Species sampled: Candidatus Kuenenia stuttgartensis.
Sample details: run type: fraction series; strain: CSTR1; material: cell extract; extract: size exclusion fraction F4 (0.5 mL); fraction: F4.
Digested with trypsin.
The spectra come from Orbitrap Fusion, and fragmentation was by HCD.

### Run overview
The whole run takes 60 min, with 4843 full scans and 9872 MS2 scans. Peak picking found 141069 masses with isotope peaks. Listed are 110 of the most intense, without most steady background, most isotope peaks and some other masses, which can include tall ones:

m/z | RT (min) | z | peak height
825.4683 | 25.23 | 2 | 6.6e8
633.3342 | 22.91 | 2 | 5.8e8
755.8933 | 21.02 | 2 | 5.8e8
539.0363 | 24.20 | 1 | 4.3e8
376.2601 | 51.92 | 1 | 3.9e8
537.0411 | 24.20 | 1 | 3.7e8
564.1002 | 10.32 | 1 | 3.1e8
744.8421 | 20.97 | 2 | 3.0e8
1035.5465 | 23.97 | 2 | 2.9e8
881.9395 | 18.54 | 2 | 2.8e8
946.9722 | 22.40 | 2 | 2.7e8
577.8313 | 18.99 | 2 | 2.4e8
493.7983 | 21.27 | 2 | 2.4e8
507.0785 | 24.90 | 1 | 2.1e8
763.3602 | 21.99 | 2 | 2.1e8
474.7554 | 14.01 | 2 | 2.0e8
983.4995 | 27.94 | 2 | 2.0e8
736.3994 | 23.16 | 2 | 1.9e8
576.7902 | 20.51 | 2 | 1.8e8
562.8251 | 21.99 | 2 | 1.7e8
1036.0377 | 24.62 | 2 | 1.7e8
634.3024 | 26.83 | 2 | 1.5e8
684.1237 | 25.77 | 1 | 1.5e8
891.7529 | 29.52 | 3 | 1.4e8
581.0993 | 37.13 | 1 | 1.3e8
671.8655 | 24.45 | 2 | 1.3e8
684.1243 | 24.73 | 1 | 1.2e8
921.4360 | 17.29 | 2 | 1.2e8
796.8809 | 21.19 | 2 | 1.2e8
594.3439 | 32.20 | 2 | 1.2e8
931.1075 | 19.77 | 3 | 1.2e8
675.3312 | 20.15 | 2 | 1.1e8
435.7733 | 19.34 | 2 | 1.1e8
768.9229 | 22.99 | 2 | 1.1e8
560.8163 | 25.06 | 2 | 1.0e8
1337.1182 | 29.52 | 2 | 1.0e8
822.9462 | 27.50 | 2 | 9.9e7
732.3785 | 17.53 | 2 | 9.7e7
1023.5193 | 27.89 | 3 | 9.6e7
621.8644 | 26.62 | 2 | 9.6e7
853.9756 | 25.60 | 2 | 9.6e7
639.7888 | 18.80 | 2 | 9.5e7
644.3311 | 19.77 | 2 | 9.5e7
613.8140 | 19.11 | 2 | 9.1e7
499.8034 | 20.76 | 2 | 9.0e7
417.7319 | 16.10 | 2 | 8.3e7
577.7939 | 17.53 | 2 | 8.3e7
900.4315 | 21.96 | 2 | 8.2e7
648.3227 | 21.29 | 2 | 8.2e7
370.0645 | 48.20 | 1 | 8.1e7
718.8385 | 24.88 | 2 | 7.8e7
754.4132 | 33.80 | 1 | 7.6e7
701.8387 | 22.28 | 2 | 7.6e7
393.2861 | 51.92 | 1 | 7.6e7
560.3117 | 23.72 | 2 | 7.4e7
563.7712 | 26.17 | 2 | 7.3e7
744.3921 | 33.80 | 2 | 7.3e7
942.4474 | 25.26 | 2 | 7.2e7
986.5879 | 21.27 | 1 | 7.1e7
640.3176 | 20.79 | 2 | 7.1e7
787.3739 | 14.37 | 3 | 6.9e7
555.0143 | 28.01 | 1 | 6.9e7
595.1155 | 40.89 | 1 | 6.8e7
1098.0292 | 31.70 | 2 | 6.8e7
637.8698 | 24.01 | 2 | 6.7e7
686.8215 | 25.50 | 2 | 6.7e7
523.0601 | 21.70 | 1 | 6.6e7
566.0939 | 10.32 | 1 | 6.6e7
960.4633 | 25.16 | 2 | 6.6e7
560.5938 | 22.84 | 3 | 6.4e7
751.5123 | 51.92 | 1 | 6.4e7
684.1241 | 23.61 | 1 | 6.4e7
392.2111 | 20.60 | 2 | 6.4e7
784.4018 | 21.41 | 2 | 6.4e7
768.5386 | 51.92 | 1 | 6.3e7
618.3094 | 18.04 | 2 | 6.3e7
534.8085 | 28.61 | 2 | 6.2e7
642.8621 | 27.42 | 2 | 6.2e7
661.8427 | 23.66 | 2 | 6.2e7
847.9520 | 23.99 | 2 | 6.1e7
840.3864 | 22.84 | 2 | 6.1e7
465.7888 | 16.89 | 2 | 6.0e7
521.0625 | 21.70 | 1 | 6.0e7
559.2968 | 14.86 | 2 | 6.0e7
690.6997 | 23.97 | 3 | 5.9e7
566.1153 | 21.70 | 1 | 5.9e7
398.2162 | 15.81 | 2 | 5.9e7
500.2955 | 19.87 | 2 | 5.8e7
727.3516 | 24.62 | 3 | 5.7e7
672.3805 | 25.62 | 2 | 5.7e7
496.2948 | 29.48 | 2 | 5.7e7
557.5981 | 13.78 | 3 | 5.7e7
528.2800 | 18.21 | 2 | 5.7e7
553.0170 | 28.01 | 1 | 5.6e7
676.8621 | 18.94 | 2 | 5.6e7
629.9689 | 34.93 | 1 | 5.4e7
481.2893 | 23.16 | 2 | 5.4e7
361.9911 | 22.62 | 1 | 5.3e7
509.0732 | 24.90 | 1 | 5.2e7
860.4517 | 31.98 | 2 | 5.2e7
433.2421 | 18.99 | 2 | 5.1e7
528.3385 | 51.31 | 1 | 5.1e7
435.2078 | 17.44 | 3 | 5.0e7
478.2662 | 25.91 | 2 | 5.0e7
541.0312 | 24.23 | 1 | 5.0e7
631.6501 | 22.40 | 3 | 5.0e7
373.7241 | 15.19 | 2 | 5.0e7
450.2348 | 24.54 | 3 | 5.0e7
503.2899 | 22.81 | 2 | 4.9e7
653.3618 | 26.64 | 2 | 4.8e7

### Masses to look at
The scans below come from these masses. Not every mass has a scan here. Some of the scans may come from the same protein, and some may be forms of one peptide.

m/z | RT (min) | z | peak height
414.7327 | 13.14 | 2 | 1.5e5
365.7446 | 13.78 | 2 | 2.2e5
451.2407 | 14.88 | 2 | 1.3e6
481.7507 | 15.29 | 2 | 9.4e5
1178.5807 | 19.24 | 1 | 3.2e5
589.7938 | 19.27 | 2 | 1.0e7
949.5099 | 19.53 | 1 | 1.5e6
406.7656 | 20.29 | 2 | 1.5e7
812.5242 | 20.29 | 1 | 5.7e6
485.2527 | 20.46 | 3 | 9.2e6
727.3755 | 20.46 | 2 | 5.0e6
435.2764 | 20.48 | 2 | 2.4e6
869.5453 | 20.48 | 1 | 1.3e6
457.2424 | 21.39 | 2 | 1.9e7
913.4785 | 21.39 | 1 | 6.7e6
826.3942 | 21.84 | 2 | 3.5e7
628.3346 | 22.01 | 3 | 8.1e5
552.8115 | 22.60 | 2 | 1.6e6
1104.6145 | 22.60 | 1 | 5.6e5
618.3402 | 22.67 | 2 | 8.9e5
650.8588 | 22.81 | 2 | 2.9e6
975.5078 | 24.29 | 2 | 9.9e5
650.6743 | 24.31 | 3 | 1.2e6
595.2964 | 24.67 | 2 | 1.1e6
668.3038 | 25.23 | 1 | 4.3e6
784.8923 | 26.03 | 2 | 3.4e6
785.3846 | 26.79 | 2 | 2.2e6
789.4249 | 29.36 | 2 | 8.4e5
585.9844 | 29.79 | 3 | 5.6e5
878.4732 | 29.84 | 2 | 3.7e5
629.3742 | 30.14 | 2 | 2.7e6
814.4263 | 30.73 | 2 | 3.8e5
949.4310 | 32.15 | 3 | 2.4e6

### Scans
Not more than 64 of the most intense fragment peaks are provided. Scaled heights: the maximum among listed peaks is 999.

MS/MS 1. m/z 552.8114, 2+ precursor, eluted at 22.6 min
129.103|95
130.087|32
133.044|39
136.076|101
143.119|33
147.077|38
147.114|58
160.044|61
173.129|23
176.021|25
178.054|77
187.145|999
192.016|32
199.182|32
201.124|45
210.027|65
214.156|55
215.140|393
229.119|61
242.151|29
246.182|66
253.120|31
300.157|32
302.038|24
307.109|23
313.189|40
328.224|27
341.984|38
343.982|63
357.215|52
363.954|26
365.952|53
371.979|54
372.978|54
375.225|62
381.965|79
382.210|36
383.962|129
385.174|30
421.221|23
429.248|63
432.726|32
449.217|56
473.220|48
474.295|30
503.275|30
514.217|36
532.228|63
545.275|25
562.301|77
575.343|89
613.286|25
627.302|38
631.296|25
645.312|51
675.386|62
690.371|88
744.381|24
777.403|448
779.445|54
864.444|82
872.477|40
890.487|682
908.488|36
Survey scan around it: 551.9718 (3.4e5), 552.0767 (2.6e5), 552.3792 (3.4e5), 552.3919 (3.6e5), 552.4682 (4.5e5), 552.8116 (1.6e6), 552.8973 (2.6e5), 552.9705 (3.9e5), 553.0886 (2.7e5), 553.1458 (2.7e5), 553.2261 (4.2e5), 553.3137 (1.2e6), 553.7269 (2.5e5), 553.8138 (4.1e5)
Matched peaks:
- y1, 147.114
- y2, 246.182
- y3, 375.225
- y4, 474.295
- y5, 575.343
- y6, 690.371
- y7, 777.403
- y8, 890.487
- b2, 215.140
- b3, 328.224
- y1-H2O, 129.103
- y1-NH3, 130.087
- y3-H2O, 357.215
- y8-H2O, 872.477
- a2, 187.145
- internal LS-CO, 173.129
- internal LS, 201.124
- internal VE, 229.119
Ranked matches:
#1 TLLSDTVEVK: 0.99

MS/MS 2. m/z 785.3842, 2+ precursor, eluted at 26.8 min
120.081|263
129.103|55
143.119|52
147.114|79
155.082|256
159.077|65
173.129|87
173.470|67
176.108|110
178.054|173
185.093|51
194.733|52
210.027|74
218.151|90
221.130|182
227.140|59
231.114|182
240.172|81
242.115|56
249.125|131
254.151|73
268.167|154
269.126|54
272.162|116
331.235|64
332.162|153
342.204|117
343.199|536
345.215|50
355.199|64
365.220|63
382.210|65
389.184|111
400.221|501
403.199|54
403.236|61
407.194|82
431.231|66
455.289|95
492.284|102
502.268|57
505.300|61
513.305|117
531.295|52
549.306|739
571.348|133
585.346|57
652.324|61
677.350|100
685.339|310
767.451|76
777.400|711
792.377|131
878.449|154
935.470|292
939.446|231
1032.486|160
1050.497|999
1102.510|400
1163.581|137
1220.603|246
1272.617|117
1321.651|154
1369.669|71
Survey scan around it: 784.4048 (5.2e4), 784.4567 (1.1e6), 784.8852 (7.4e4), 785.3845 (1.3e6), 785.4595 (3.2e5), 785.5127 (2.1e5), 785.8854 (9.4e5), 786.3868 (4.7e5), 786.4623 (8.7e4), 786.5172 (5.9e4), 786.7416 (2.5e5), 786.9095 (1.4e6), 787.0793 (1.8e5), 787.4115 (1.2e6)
Matched peaks:
- y1, 147.114
- y2, 218.151
- y3, 365.220
- y5, 549.306
- y7, 777.400
- y8, 878.449
- y9, 935.470
- y10, 1050.497
- y11, 1163.581
- y12, 1220.603
- y13, 1321.651
- b2, 249.125
- b4, 407.194
- y1-H2O, 129.103
- y5-H2O, 531.295
- y10-H2O, 1032.486
- y13-H2O++, 652.324
- b2-H2O, 231.114
- b3-H2O, 332.162
- b4-H2O, 389.184
- b5-H2O, 502.268
- a2, 221.130
- internal TG, 159.077
- internal PS, 185.093
- internal TGL-H2O, 254.151
- internal TGL, 272.162
- internal PSFA, 403.199
- immonium F, 120.081
Ranked matches:
#1 FTTGLN(deam)GTPMPSFAK: 0.99

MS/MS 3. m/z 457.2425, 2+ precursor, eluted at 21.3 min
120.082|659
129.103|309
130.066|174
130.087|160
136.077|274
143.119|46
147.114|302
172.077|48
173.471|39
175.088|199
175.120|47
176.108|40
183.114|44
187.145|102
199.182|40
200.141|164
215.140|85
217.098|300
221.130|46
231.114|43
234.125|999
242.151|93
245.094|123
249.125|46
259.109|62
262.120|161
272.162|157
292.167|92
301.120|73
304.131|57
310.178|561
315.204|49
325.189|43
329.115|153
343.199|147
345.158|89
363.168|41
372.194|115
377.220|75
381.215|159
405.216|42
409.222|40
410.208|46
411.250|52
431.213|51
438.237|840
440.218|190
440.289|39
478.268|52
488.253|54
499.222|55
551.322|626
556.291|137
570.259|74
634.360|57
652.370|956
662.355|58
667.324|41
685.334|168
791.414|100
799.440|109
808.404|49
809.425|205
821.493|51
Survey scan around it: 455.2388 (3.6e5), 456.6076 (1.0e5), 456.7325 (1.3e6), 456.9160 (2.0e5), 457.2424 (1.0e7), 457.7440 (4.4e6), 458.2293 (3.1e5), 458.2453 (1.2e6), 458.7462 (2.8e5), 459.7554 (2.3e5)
Matched peaks:
- y1, 147.114
- y2, 310.178
- y3, 381.215
- y4, 438.237
- y5, 551.322
- y6, 652.370
- y7, 799.440
- b2, 262.120
- b3, 363.168
- y1-H2O, 129.103
- y1-NH3, 130.087
- y2-H2O, 292.167
- y6-H2O, 634.360
- b2-NH3, 245.094
- b3-H2O, 345.158
- a2, 234.125
- internal TL-CO, 187.145
- internal TL, 215.140
- internal FT-CO, 221.130
- internal FT-H2O, 231.114
- internal LGA, 242.151
- internal FT, 249.125
- internal TLG, 272.162
- internal TLGA, 343.199
- internal LGAY, 405.216
- immonium F, 120.082
- immonium Y, 136.077
Ranked matches:
#1 NFTLGAYK: 0.99

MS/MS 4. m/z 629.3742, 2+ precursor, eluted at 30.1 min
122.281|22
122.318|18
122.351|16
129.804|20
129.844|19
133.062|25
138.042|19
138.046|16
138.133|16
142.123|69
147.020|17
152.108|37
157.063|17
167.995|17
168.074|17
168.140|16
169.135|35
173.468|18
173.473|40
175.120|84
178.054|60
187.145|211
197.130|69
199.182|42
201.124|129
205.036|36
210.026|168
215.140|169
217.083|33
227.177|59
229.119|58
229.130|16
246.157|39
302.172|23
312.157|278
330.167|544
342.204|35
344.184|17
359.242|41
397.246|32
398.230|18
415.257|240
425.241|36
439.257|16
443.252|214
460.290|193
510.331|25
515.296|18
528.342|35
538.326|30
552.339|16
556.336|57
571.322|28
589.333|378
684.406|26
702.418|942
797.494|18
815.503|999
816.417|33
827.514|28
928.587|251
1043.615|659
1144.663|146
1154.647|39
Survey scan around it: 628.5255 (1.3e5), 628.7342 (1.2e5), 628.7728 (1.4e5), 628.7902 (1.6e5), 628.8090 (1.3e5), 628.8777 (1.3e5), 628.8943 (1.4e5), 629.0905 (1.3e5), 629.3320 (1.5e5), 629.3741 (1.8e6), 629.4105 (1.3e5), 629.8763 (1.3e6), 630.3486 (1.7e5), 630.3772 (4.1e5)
Matched peaks:
- y1, 175.120
- y2, 246.157
- y3, 359.242
- y4, 460.290
- y5, 589.333
- y6, 702.418
- y7, 815.503
- y8, 928.587
- y9, 1043.615
- y10, 1144.663
- b2, 215.140
- b3, 330.167
- b4, 443.252
- b5, 556.336
- y2-NH3, 229.130
- y5-H2O, 571.322
- y6-H2O, 684.406
- y7-H2O, 797.494
- b2-H2O, 197.130
- b3-H2O, 312.157
- b4-H2O, 425.241
- b5-H2O, 538.326
- a2, 187.145
- a3, 302.172
- a4, 415.257
- a5, 528.342
- internal II-CO, 199.182
- internal DI-CO, 201.124
- internal TD, 217.083
- internal II, 227.177
- internal DI, 229.119
- internal DII, 342.204
- internal LET, 344.184
Ranked matches:
#1 LTDIILETIAR: 0.99

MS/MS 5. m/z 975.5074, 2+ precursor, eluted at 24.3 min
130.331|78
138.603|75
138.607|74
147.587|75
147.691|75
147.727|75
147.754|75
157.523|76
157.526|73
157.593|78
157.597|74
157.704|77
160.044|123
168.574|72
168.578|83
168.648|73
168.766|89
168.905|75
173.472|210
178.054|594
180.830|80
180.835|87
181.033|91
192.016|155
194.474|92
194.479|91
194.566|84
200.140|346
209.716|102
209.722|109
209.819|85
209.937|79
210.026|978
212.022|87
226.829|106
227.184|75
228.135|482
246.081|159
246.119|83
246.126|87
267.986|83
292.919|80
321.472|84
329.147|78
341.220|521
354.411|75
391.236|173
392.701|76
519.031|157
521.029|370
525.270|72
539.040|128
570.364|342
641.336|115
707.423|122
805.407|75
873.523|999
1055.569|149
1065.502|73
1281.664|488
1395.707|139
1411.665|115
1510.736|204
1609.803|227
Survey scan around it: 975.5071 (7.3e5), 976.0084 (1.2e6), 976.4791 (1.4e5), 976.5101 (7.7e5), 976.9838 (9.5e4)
Matched peaks:
- y5, 570.364
- y6, 707.423
- y9, 1055.569
- y11, 1281.664
- y11++, 641.336
- y12, 1395.707
- y13, 1510.736
- y14, 1609.803
- y14++, 805.407
- b2, 228.135
- b3, 341.220
- a2, 200.140
- internal VDN, 329.147
Ranked matches:
#1 NLIVDNPEGYQHPNVLK: 0.99

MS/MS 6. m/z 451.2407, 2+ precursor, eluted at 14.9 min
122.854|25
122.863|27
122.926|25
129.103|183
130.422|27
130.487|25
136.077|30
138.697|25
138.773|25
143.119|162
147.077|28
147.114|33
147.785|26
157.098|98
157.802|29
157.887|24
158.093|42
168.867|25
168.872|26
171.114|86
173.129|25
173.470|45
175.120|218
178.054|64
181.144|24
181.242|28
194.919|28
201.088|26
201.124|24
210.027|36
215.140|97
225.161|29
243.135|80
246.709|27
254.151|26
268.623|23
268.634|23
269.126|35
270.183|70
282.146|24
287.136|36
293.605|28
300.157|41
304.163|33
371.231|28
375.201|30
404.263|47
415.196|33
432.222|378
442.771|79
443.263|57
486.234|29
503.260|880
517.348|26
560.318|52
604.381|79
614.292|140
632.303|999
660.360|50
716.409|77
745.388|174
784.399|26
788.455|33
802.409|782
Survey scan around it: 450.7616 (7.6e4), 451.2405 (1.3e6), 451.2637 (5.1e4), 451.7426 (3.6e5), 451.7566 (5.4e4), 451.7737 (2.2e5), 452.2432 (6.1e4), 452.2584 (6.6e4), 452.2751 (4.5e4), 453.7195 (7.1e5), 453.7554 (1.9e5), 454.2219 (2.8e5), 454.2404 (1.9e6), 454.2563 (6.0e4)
Matched peaks:
- y1, 175.120
- y2, 304.163
- y3, 375.201
- y4, 432.222
- y5, 503.260
- y6, 632.303
- y7, 745.388
- y8, 802.409
- b2, 157.098
- b3, 270.183
- y1-NH3, 158.093
- y2-NH3, 287.136
- y4-NH3, 415.196
- y5-NH3, 486.234
- y6-H2O, 614.292
- y8-H2O, 784.399
- a2, 129.103
- internal GI-CO, 143.119
- internal GI, 171.114
- internal EA, 201.088
- internal IE-CO, 215.140
- internal IE, 243.135
- internal GIE-H2O, 282.146
- internal GIE, 300.157
Ranked matches:
#1 VGIEAGAER: 0.99

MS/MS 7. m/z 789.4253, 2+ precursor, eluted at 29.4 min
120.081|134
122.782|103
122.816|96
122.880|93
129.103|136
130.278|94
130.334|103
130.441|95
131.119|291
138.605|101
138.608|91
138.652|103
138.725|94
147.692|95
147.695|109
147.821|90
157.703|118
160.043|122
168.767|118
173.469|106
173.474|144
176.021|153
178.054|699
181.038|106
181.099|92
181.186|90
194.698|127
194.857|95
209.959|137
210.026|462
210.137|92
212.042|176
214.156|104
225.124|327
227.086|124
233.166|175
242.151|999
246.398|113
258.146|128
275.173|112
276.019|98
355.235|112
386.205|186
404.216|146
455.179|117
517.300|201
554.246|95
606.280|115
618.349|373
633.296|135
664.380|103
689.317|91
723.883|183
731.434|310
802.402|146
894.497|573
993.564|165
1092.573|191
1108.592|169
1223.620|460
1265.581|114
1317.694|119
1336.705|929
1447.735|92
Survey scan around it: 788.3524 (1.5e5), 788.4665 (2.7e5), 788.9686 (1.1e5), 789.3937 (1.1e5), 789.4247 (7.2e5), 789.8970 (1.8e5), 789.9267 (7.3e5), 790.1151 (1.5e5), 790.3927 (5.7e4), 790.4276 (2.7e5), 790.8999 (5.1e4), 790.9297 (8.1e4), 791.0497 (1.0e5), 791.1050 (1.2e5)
Matched peaks:
- y2, 275.173
- y3, 404.216
- y4, 517.300
- y5, 618.349
- y6, 731.434
- y7, 894.497
- y8, 993.564
- y9, 1108.592
- y10, 1223.620
- y11, 1336.705
- b2, 242.151
- b3, 355.235
- y1-H2O, 129.103
- y2-NH3, 258.146
- y3-H2O, 386.205
- y12-NH3, 1447.735
- y12-H2O++, 723.883
- b2-NH3, 225.124
- a2, 214.156
Ranked matches:
#1 IQLDDVYLTIEQK: 0.99

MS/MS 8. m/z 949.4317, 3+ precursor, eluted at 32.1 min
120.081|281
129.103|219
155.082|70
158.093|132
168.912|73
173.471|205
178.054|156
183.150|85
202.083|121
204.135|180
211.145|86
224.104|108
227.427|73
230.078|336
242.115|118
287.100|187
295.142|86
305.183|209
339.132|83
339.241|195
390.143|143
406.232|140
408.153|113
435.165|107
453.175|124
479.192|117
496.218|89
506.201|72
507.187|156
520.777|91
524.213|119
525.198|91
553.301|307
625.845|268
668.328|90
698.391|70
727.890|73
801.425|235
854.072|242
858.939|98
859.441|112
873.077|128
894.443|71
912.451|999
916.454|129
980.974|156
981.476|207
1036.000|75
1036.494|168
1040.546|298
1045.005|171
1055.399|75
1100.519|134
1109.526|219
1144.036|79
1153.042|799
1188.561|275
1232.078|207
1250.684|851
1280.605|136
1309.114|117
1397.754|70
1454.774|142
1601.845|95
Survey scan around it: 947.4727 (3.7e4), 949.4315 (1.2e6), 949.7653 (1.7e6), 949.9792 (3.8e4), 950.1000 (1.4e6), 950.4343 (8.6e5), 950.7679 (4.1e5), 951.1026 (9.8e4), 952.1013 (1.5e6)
Matched peaks:
- y2, 204.135
- y3, 305.183
- y4, 406.232
- y5, 553.301
- y6, 668.328
- y8, 912.451
- y9, 1040.546
- y9++, 520.777
- y11, 1250.684
- y11++, 625.845
- y12, 1397.754
- y13, 1454.774
- y13++, 727.890
- y14, 1601.845
- y14++, 801.425
- y15++, 858.939
- y16++, 916.454
- y17++, 980.974
- y18++, 1045.005
- y19++, 1109.526
- y20++, 1153.042
- y21++, 1188.561
- y22++, 1232.078
- y23++, 1280.605
- y23+++, 854.072
- y24++, 1309.114
- y24+++, 873.077
- b2, 230.078
- b3, 287.100
- y1-H2O, 129.103
- y8-H2O, 894.443
- y18-H2O++, 1036.000
- y18-NH3++, 1036.494
- y19-H2O++, 1100.519
- y20-H2O++, 1144.036
- b5-H2O, 453.175
- b6-H2O, 524.213
- a2, 202.083
- internal GP, 155.082
- internal PI-CO, 183.150
- internal PI, 211.145
- internal GPS-H2O, 224.104
- internal GPS, 242.115
- internal PIK, 339.241
- internal PIKPFD, 698.391
- immonium F, 120.081
- y15++ iso1, 859.441
- y17++ iso1, 981.476
Ranked matches:
#1 (cam)-GDGPSASEQEDDFGFPIKPFDFTTGK: 0.65

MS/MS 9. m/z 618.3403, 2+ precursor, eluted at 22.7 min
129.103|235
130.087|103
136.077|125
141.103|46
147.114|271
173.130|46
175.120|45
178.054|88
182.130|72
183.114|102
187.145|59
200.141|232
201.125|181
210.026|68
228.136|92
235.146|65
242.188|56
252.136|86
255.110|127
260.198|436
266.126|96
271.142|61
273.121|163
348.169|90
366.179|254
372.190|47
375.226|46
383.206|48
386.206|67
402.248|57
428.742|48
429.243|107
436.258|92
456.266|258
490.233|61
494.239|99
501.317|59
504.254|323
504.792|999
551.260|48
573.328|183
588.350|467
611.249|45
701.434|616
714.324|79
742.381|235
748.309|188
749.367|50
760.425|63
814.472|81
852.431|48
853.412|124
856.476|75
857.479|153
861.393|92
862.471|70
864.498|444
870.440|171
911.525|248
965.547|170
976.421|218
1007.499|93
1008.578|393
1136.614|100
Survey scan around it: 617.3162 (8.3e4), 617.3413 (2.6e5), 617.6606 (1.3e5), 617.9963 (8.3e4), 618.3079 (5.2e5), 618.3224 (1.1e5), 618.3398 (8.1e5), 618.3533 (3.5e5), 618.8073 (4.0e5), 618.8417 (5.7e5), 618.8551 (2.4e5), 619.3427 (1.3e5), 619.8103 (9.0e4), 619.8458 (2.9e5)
Matched peaks:
- y1, 175.120
- y3, 402.248
- y4, 501.317
- y5, 588.350
- y6, 701.434
- y7, 864.498
- y8, 965.547
- y10, 1136.614
- b3, 271.142
- b4, 372.190
- a2, 129.103
- internal GNT-H2O, 255.110
- internal GNT, 273.121
- immonium Y, 136.077
Ranked matches:
#1 VGNTYISVNIR: 0.99

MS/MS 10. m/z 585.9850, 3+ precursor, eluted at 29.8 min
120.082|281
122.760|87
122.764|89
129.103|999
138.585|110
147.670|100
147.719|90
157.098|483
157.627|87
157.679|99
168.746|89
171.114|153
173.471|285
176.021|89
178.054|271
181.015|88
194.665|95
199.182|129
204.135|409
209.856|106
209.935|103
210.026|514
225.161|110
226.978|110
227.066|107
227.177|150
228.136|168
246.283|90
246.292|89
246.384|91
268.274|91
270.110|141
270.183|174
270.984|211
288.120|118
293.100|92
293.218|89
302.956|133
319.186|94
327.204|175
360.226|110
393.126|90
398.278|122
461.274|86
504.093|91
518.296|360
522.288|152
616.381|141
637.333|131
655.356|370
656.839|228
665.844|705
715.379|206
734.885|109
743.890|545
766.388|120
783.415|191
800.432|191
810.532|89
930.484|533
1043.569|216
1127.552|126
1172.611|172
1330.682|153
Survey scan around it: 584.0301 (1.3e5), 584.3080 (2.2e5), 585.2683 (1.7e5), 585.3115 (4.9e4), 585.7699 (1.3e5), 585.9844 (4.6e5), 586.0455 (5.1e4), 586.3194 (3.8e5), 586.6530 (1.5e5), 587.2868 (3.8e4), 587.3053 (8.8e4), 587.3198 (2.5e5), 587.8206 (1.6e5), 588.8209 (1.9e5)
Matched peaks:
- y2, 204.135
- y4, 360.226
- y5, 461.274
- y6, 518.296
- y7, 655.356
- y8, 783.415
- y9, 930.484
- y10, 1043.569
- y10++, 522.288
- y11, 1172.611
- y12++, 637.333
- y13, 1330.682
- y13++, 665.844
- y14++, 715.379
- y15++, 743.890
- y16++, 800.432
- b2, 157.098
- b3, 270.183
- b4, 327.204
- y8-NH3, 766.388
- y13-H2O++, 656.839
- y15-H2O++, 734.885
- a2, 129.103
- internal LG, 171.114
- internal GTE-H2O, 270.110
- internal GTE, 288.120
- immonium F, 120.082
Ranked matches:
#1 GVLGVGTELFQHGTGVGK: 0.99

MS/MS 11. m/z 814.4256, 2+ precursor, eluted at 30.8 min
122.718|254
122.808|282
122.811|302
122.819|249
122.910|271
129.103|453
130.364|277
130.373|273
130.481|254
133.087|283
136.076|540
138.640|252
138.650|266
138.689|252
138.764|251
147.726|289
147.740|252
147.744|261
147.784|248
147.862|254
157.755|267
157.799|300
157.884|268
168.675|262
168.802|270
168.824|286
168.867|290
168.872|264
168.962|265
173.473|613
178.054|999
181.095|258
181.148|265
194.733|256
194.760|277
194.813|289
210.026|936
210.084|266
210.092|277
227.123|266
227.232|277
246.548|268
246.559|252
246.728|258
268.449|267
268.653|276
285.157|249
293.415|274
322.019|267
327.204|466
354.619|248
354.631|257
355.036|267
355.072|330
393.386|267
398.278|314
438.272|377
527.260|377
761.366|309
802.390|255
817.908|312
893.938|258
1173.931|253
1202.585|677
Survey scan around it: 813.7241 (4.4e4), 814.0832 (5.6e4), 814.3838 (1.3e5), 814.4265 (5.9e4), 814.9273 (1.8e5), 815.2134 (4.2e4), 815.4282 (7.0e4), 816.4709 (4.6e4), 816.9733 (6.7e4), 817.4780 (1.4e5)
Against scan 10, this peptide measures about 128.10 Da lighter. Shared peaks include that scan's b4. Moved by the same mass: scan 10's y7 to 527.260 (y6 here), y9 to 802.390 (y8 here), y13 to 1202.585 (y12 here).
Matched peaks:
- y6, 527.260
- y8, 802.390
- y12, 1202.585
- b4, 327.204
- a2, 129.103
Ranked matches:
#1 GVLGVGTELFQHGTGVG: 0.70

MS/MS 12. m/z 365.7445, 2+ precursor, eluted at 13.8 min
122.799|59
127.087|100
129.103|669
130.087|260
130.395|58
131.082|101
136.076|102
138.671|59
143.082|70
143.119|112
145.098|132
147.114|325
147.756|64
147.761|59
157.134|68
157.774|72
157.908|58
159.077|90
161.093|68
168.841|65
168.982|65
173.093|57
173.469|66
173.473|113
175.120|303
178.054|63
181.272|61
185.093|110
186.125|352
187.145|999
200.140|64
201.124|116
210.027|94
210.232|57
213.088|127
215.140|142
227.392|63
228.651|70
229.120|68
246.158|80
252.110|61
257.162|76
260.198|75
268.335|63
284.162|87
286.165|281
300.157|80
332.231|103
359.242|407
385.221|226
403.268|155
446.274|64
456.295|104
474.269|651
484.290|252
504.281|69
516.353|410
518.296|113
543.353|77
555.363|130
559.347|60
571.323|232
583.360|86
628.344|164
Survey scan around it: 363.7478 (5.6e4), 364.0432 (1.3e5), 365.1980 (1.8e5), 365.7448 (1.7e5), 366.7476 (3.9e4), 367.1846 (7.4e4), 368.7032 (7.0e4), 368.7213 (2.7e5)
Matched peaks:
- y1, 147.114
- y3, 332.231
- y4, 403.268
- y5, 516.353
- b2, 215.140
- y1-H2O, 129.103
- y1-NH3, 130.087
- a2, 187.145
- internal AGK, 257.162
Ranked matches:
#1 TILAGKK: 0.60
Probable second peptide in the scan: TGPDLAR, 2+, precursor 365.20. Ions: b2 159.077, y1 175.120, y2 246.158, y3 359.242, y4 474.269, y5 571.323, y6 628.344

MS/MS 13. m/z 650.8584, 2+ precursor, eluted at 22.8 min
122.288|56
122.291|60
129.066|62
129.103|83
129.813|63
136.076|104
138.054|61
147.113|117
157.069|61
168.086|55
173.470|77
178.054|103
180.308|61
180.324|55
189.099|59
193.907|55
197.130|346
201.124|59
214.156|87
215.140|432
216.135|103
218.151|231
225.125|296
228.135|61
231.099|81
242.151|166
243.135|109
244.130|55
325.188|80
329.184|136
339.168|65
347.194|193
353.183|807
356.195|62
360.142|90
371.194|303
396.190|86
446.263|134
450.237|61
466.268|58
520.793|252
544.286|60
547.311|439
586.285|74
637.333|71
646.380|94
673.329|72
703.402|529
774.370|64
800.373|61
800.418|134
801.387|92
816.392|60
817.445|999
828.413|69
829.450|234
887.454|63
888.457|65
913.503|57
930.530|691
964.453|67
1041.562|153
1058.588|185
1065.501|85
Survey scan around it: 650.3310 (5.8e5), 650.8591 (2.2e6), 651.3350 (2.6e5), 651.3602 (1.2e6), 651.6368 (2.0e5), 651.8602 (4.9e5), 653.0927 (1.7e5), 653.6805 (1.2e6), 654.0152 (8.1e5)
Matched peaks:
- y1, 147.113
- y2, 218.151
- y3, 347.194
- y4, 446.263
- y5, 547.311
- y6, 646.380
- y7, 703.402
- y8, 817.445
- y9, 930.530
- y10, 1058.588
- b2, 243.135
- b3, 371.194
- y1-H2O, 129.103
- y2-NH3, 201.124
- y3-H2O, 329.184
- y8-NH3, 800.418
- y9-NH3, 913.503
- y10-NH3, 1041.562
- y10-H2O++, 520.793
- b2-H2O, 225.125
- b3-H2O, 353.183
- b4-H2O, 466.268
- b6-H2O, 637.333
- a2, 215.140
- internal LQ-CO, 214.156
- internal IN, 228.135
- internal LQ, 242.151
- internal QIN, 356.195
Ranked matches:
#1 ELQINGVTVEAK: 0.99

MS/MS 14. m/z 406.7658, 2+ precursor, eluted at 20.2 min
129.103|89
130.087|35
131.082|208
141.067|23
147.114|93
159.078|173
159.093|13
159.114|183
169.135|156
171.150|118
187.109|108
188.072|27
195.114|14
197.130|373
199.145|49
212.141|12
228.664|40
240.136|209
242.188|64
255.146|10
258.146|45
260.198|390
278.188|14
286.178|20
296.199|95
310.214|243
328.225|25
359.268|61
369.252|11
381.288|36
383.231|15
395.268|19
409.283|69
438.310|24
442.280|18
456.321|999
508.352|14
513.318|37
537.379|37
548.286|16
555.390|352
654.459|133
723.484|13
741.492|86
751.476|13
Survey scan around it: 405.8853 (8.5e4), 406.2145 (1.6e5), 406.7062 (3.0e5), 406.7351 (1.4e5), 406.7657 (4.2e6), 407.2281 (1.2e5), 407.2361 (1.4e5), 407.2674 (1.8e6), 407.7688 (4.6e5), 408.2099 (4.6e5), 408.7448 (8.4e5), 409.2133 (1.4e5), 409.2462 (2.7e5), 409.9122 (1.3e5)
Matched peaks:
- y1, 147.114
- y2, 260.198
- y3, 359.268
- y4, 456.321
- y4++, 228.664
- y5, 555.390
- y6, 654.459
- y7, 741.492
- b2, 159.078
- b3, 258.146
- y1-H2O, 129.103
- y1-NH3, 130.087
- y2-H2O, 242.188
- y4-H2O, 438.310
- y7-H2O, 723.484
- b2-H2O, 141.067
- b3-H2O, 240.136
- a2, 131.082
- internal SV-CO, 159.114
- internal VP-CO, 169.135
- internal VV-CO, 171.150
- internal SV, 187.109
- internal VP, 197.130
- internal VV, 199.145
- internal SVV, 286.178
- internal VVP, 296.199
- internal PVL, 310.214
- internal SVVP, 383.231
- internal VVPV, 395.268
- internal VPVL, 409.283
Ranked matches:
#1 ASVVPVLK: 0.99

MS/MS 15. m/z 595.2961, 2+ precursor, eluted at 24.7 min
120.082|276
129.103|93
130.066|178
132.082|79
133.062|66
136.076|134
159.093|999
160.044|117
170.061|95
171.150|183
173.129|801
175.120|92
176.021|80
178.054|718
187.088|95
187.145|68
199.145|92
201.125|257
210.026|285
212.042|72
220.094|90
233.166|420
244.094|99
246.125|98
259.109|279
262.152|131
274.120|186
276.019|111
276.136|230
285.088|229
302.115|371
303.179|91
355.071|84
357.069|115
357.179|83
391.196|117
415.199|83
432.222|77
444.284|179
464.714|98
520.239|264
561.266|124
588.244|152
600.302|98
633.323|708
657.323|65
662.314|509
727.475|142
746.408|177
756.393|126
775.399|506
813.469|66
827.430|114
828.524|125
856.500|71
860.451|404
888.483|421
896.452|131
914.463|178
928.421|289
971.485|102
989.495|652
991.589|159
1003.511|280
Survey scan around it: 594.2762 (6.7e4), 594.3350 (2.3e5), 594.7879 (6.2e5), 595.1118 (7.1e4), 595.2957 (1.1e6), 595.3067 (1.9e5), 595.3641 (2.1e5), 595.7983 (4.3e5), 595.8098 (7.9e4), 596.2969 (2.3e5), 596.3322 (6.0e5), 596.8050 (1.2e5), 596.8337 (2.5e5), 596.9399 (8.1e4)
Matched peaks:
- y1, 175.120
- y2, 303.179
- y3, 432.222
- y4, 561.266
- y5, 662.314
- y6, 775.399
- y7, 888.483
- y8, 1003.511
- b2, 302.115
- b3, 415.199
- a2, 274.120
- immonium W, 159.093
Ranked matches:
#1 WDILTEEQR: 0.99

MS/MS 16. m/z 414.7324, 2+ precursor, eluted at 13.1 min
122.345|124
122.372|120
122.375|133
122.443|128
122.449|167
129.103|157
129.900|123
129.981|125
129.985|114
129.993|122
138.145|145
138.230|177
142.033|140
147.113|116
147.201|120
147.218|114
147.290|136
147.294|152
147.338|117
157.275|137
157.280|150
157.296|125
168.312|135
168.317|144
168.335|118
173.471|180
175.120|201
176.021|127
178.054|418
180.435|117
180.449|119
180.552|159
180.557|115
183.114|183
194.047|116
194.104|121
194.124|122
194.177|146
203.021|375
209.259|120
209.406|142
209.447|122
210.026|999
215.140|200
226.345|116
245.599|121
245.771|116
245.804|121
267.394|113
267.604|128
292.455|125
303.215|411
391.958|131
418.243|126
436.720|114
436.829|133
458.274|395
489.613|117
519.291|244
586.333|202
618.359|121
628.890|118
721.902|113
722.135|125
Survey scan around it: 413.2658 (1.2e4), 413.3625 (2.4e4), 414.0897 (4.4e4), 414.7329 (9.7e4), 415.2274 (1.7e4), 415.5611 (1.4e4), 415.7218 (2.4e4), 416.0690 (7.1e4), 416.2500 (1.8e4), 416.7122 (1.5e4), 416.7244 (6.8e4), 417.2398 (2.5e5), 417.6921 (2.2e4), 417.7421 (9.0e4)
Matched peaks:
- y1, 175.120
- y2, 303.215
- y3, 418.243
- y4, 519.291
- y5, 618.359
- a2, 183.114
Ranked matches:
#1 (pyro)-QVVTDKR: 0.85

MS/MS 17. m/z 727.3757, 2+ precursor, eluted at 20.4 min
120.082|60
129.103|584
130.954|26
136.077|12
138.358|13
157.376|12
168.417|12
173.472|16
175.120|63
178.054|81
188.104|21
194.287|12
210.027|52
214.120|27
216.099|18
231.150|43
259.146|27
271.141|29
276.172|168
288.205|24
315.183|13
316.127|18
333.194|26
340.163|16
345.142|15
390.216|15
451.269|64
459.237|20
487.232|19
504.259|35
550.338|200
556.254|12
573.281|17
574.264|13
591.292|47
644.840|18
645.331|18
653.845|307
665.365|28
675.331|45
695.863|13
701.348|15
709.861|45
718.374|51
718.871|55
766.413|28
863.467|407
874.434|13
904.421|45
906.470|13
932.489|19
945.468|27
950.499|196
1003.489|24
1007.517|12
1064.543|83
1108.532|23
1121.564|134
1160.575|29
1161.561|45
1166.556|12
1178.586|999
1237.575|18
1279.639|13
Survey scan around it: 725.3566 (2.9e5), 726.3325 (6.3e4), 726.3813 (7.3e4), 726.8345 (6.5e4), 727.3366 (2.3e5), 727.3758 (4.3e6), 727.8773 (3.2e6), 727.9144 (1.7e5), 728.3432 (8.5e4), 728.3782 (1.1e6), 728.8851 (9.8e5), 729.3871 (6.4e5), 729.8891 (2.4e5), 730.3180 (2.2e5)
Matched peaks:
- y1, 175.120
- y2, 288.205
- y3, 451.269
- y4, 550.338
- y5, 665.365
- y6, 766.413
- y7, 863.467
- y8, 950.499
- y9, 1064.543
- y10, 1121.564
- y11, 1178.586
- y12++, 653.845
- b2, 276.172
- b3, 333.194
- b4, 390.216
- b5, 504.259
- b6, 591.292
- b9, 904.421
- b10, 1003.489
- b11, 1166.556
- b12, 1279.639
- y8-H2O, 932.489
- y11-H2O, 1160.575
- y11-NH3, 1161.561
- y12-H2O++, 644.840
- y12-NH3++, 645.331
- b2-NH3, 259.146
- b3-H2O, 315.183
- b5-NH3, 487.232
- b6-H2O, 573.281
- b6-NH3, 574.264
- precursor-H2O++, 718.374
- precursor-NH3++, 718.871
- internal GGNS, 316.127
- immonium F, 120.082
- immonium Y, 136.077
Ranked matches:
#1 FKGGNSPTDVYLR: 0.99

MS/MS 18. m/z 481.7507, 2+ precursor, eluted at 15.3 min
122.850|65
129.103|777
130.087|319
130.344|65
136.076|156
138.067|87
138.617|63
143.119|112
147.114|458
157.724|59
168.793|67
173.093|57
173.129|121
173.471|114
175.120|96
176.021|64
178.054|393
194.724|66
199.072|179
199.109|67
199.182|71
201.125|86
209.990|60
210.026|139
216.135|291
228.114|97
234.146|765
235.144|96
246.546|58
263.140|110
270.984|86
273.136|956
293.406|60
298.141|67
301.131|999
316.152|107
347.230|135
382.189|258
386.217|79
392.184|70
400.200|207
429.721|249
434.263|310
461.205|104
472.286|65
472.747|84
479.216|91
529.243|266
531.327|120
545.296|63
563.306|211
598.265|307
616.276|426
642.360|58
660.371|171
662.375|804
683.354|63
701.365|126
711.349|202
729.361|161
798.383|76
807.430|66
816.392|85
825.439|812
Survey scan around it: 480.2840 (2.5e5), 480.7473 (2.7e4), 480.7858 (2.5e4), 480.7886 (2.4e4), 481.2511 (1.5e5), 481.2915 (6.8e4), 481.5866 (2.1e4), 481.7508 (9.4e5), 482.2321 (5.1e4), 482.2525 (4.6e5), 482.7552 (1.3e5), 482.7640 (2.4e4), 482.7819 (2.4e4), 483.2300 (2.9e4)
Matched peaks: -
Ranked matches: no peptide assigned

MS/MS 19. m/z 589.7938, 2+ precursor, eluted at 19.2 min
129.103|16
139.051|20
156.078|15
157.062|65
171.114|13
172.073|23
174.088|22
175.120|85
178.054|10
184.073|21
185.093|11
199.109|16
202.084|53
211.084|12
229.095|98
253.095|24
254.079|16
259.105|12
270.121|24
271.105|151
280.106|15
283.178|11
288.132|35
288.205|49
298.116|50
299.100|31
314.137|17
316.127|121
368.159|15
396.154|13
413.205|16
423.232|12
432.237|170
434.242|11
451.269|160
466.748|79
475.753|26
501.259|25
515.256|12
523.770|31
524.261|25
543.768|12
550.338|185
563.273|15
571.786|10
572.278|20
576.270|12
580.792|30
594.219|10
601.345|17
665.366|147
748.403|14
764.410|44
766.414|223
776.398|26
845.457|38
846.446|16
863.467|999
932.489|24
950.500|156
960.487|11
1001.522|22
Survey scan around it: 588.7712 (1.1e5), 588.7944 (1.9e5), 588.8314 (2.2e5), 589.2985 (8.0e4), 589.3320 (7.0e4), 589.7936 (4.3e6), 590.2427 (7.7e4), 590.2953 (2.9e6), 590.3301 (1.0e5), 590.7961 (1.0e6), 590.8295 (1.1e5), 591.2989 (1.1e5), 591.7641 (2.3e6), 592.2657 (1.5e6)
Relative to scan 17, this peptide measures about 275.16 Da lighter. Shared peaks include scan 17's y1, y2, y3, y4, y5, y6, y7 and y8. Moved by the same mass: that scan's b5 to 229.095 (b3 here), b6 to 316.127 (b4 here).
Matched peaks:
- y1, 175.120
- y2, 288.205
- y3, 451.269
- y4, 550.338
- y5, 665.366
- y6, 766.414
- y7, 863.467
- y7++, 432.237
- y8, 950.500
- y8++, 475.753
- b3, 229.095
- b4, 316.127
- y3-NH3, 434.242
- y6-H2O, 748.403
- y7-H2O, 845.457
- y7-NH3, 846.446
- y7-H2O++, 423.232
- y8-H2O, 932.489
- y8-H2O++, 466.748
- y9-H2O++, 523.770
- y9-NH3++, 524.261
- b3-H2O, 211.084
- b4-H2O, 298.116
- b4-NH3, 299.100
- b5-NH3, 396.154
- a4, 288.132
- precursor-H2O++, 580.792
- internal PT-CO, 171.114
- internal GN, 172.073
- internal NS-CO, 174.088
- internal NS-H2O, 184.073
- internal SP, 185.093
- internal PT, 199.109
- internal NS, 202.084
- internal GNS, 259.105
- internal PTD, 314.137
- internal PTDV, 413.205
- internal PTDVY, 576.270
Ranked matches:
#1 GGNSPTDVYLR: 0.99

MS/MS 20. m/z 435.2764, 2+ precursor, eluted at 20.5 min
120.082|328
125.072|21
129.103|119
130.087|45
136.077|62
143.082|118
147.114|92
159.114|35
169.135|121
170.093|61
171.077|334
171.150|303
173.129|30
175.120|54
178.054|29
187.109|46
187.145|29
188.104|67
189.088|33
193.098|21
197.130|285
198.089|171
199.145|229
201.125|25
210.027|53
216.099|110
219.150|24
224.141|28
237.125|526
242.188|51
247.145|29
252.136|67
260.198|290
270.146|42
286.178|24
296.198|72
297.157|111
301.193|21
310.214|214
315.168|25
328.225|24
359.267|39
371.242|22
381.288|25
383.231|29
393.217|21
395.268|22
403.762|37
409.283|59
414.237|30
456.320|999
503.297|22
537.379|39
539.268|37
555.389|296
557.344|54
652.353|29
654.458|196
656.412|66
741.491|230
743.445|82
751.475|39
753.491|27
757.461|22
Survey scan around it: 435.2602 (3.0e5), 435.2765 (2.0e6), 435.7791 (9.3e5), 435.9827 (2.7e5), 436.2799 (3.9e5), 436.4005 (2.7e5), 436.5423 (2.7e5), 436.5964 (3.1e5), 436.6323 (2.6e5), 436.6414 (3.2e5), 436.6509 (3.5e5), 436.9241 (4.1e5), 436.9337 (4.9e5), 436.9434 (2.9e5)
Against scan 14, this peptide measures about 57.02 Da heavier. The peaks in common include that scan's y1, y2, y3, y4, y5, y6 and y7. Shifted by that mass: that scan's b2 to 216.099, b3 to 315.168.
Matched peaks:
- y1, 147.114
- y2, 260.198
- y3, 359.267
- y4, 456.320
- y5, 555.389
- y6, 654.458
- y7, 741.491
- b2, 216.099
- b3, 315.168
- b4, 414.237
- y1-H2O, 129.103
- y1-NH3, 130.087
- y2-H2O, 242.188
- b2-H2O, 198.089
- b3-H2O, 297.157
- a2, 188.104
- internal SV-CO, 159.114
- internal VP-CO, 169.135
- internal VV-CO, 171.150
- internal SV, 187.109
- internal VP, 197.130
- internal VV, 199.145
- internal SVV, 286.178
- internal VVP, 296.198
- internal PVL, 310.214
- internal SVVP, 383.231
- internal VVPV, 395.268
- internal VPVL, 409.283
Ranked matches:
#1 (cam)-ASVVPVLK: 0.85

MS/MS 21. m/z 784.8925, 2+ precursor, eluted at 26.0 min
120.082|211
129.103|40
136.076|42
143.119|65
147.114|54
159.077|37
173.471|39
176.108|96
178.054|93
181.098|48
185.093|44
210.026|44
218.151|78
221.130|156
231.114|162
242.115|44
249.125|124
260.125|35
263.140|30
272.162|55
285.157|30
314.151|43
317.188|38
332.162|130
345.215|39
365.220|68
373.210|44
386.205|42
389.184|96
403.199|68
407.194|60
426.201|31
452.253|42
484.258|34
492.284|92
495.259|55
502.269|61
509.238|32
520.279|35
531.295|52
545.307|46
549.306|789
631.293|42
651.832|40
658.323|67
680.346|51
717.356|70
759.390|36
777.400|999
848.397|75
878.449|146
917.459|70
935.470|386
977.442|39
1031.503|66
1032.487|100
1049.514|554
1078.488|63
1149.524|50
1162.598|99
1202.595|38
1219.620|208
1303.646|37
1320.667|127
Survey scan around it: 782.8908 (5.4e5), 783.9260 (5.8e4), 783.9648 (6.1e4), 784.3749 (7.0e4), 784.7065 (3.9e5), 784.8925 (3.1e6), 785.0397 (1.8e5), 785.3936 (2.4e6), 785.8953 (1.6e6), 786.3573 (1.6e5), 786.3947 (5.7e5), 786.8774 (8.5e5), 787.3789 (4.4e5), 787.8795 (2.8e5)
Compared with scan 2, this peptide measures about 0.98 Da lighter. Shared peaks include that scan's b4, y1, y2, y3, y5, y7, y8 and y9. Moved by the same mass: scan 2's y10 to 1049.514, y11 to 1162.598, y12 to 1219.620, y13 to 1320.667.
Matched peaks:
- y1, 147.114
- y2, 218.151
- y3, 365.220
- y4, 452.253
- y5, 549.306
- y6, 680.346
- y7, 777.400
- y8, 878.449
- y9, 935.470
- y10, 1049.514
- y11, 1162.598
- y12, 1219.620
- y13, 1320.667
- b2, 249.125
- b4, 407.194
- b5, 520.279
- y1-H2O, 129.103
- y5-H2O, 531.295
- y7-H2O, 759.390
- y9-H2O, 917.459
- y10-H2O, 1031.503
- y10-NH3, 1032.487
- y12-NH3, 1202.595
- y13-NH3, 1303.646
- y13-H2O++, 651.832
- b2-H2O, 231.114
- b3-H2O, 332.162
- b4-H2O, 389.184
- b5-H2O, 502.269
- a2, 221.130
- a5, 492.284
- internal TG, 159.077
- internal PS, 185.093
- internal TTG-H2O, 242.115
- internal TTG, 260.125
- internal TGL, 272.162
- internal GLN, 285.157
- internal TTGL, 373.210
- internal TGLN, 386.205
- internal PSFA, 403.199
- internal PMPSFA, 631.293
- immonium F, 120.082
Ranked matches:
#1 FTTGLNGTPMPSFAK: 0.99

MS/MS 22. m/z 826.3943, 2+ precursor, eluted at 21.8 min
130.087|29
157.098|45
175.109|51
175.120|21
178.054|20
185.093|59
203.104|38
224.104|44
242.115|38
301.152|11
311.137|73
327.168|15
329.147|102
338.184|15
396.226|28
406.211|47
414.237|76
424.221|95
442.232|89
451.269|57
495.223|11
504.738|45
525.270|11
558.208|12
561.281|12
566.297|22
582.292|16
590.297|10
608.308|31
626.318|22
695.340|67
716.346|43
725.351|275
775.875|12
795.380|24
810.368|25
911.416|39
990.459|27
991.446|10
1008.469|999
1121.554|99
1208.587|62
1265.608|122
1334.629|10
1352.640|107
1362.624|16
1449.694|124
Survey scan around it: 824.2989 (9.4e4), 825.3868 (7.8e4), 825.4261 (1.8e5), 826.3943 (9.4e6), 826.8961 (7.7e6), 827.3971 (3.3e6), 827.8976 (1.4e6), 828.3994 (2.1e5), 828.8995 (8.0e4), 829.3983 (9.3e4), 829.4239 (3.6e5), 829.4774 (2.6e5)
Matched peaks:
- y1, 175.120
- y2, 338.184
- y3, 451.269
- y4, 566.297
- y5, 695.340
- y6, 810.368
- y7, 911.416
- y8, 1008.469
- y8++, 504.738
- y9, 1121.554
- y9++, 561.281
- y10, 1208.587
- y11, 1265.608
- y12, 1352.640
- y13, 1449.694
- y13++, 725.351
- y14++, 775.875
- b2, 203.104
- y8-H2O, 990.459
- y8-NH3, 991.446
- y12-H2O, 1334.629
- y13-H2O++, 716.346
- b2-H2O, 185.093
- b7-H2O, 626.318
- a2, 175.109
- internal PSG-H2O, 224.104
- internal PSG, 242.115
- internal PSGS, 329.147
- internal PSGSL, 442.232
- internal PTDED, 558.208
Ranked matches:
#1 TTPSGSLPTDEDIYR: 0.99

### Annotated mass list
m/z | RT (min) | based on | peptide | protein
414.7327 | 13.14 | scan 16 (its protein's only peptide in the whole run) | (pyro)-QVVTDKR | Exported protein (Q1PV57) (rests on one peptide)
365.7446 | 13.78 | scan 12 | TILAGKK (uncertain) | C-type diheme-containing protein (Q1PVE1), if the peptide is right
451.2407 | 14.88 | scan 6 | VGIEAGAER | AsmA domain-containing protein (A0A6G7GUW6)
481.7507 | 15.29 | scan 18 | no label | -
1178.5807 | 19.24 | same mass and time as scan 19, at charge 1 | GGNSPTDVYLR | C-type diheme-containing protein (Q1PVE1)
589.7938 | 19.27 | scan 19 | GGNSPTDVYLR | C-type diheme-containing protein (Q1PVE1)
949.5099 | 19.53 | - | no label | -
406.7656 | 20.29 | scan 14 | ASVVPVLK | C-type diheme-containing protein (Q1PVE1)
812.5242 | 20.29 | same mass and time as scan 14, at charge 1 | ASVVPVLK | C-type diheme-containing protein (Q1PVE1)
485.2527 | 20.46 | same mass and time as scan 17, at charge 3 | FKGGNSPTDVYLR | C-type diheme-containing protein (Q1PVE1)
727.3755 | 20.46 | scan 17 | FKGGNSPTDVYLR | C-type diheme-containing protein (Q1PVE1)
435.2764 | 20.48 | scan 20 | (cam)-ASVVPVLK | C-type diheme-containing protein (Q1PVE1)
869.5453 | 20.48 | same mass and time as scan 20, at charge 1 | (cam)-ASVVPVLK | C-type diheme-containing protein (Q1PVE1)
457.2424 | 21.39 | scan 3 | NFTLGAYK | C-type diheme-containing protein (Q1PVE1)
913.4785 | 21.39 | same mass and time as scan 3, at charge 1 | NFTLGAYK | C-type diheme-containing protein (Q1PVE1)
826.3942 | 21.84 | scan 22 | TTPSGSLPTDEDIYR | C-type diheme-containing protein (Q1PVE1)
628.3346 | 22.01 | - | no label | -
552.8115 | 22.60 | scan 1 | TLLSDTVEVK | AsmA domain-containing protein (A0A6G7GUW6)
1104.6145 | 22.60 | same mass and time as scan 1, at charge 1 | TLLSDTVEVK | AsmA domain-containing protein (A0A6G7GUW6)
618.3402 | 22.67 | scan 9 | VGNTYISVNIR | AsmA domain-containing protein (A0A6G7GUW6)
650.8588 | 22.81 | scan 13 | ELQINGVTVEAK | AsmA domain-containing protein (A0A6G7GUW6)
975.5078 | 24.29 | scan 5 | NLIVDNPEGYQHPNVLK | AsmA domain-containing protein (A0A6G7GUW6)
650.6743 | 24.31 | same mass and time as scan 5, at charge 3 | NLIVDNPEGYQHPNVLK | AsmA domain-containing protein (A0A6G7GUW6)
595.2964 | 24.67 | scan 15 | WDILTEEQR | C-type diheme-containing protein (Q1PVE1)
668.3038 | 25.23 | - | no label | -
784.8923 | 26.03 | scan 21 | FTTGLNGTPMPSFAK | C-type diheme-containing protein (Q1PVE1)
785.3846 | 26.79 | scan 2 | FTTGLN(deam)GTPMPSFAK | C-type diheme-containing protein (Q1PVE1)
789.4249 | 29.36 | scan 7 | IQLDDVYLTIEQK | AsmA domain-containing protein (A0A6G7GUW6)
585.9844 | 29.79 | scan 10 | GVLGVGTELFQHGTGVGK | AsmA domain-containing protein (A0A6G7GUW6)
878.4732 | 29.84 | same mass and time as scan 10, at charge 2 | GVLGVGTELFQHGTGVGK | AsmA domain-containing protein (A0A6G7GUW6)
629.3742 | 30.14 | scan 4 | LTDIILETIAR | AsmA domain-containing protein (A0A6G7GUW6)
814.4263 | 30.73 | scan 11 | GVLGVGTELFQHGTGVG (uncertain) | AsmA domain-containing protein (A0A6G7GUW6), if the peptide is right
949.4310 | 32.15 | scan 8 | (cam)-GDGPSASEQEDDFGFPIKPFDFTTGK (uncertain) | C-type diheme-containing protein (Q1PVE1), if the peptide is right

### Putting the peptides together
- Scans 1, 4, 5, 6, 7, 9, 10 and 13: 8 peptides of AsmA domain-containing protein (KsCSTR_37340, A0A6G7GUW6, Kuenenia stuttgartiensis). These scans cover residues 65-73, 97-134, 136-148, 178-189, 223-233 and 254-271 of its 297 residues. Scan 11 may belong here too.
- Scans 2, 3, 14, 15, 17, 19, 20, 21 and 22: 7 peptides of C-type diheme-containing protein (KsCSTR_49500, Q1PVE1, Kuenenia stuttgartiensis). These scans cover residues 77-84, 87-101, 115-131 and 208-235 of its 260 residues. Scans 8 and 12 may belong here too.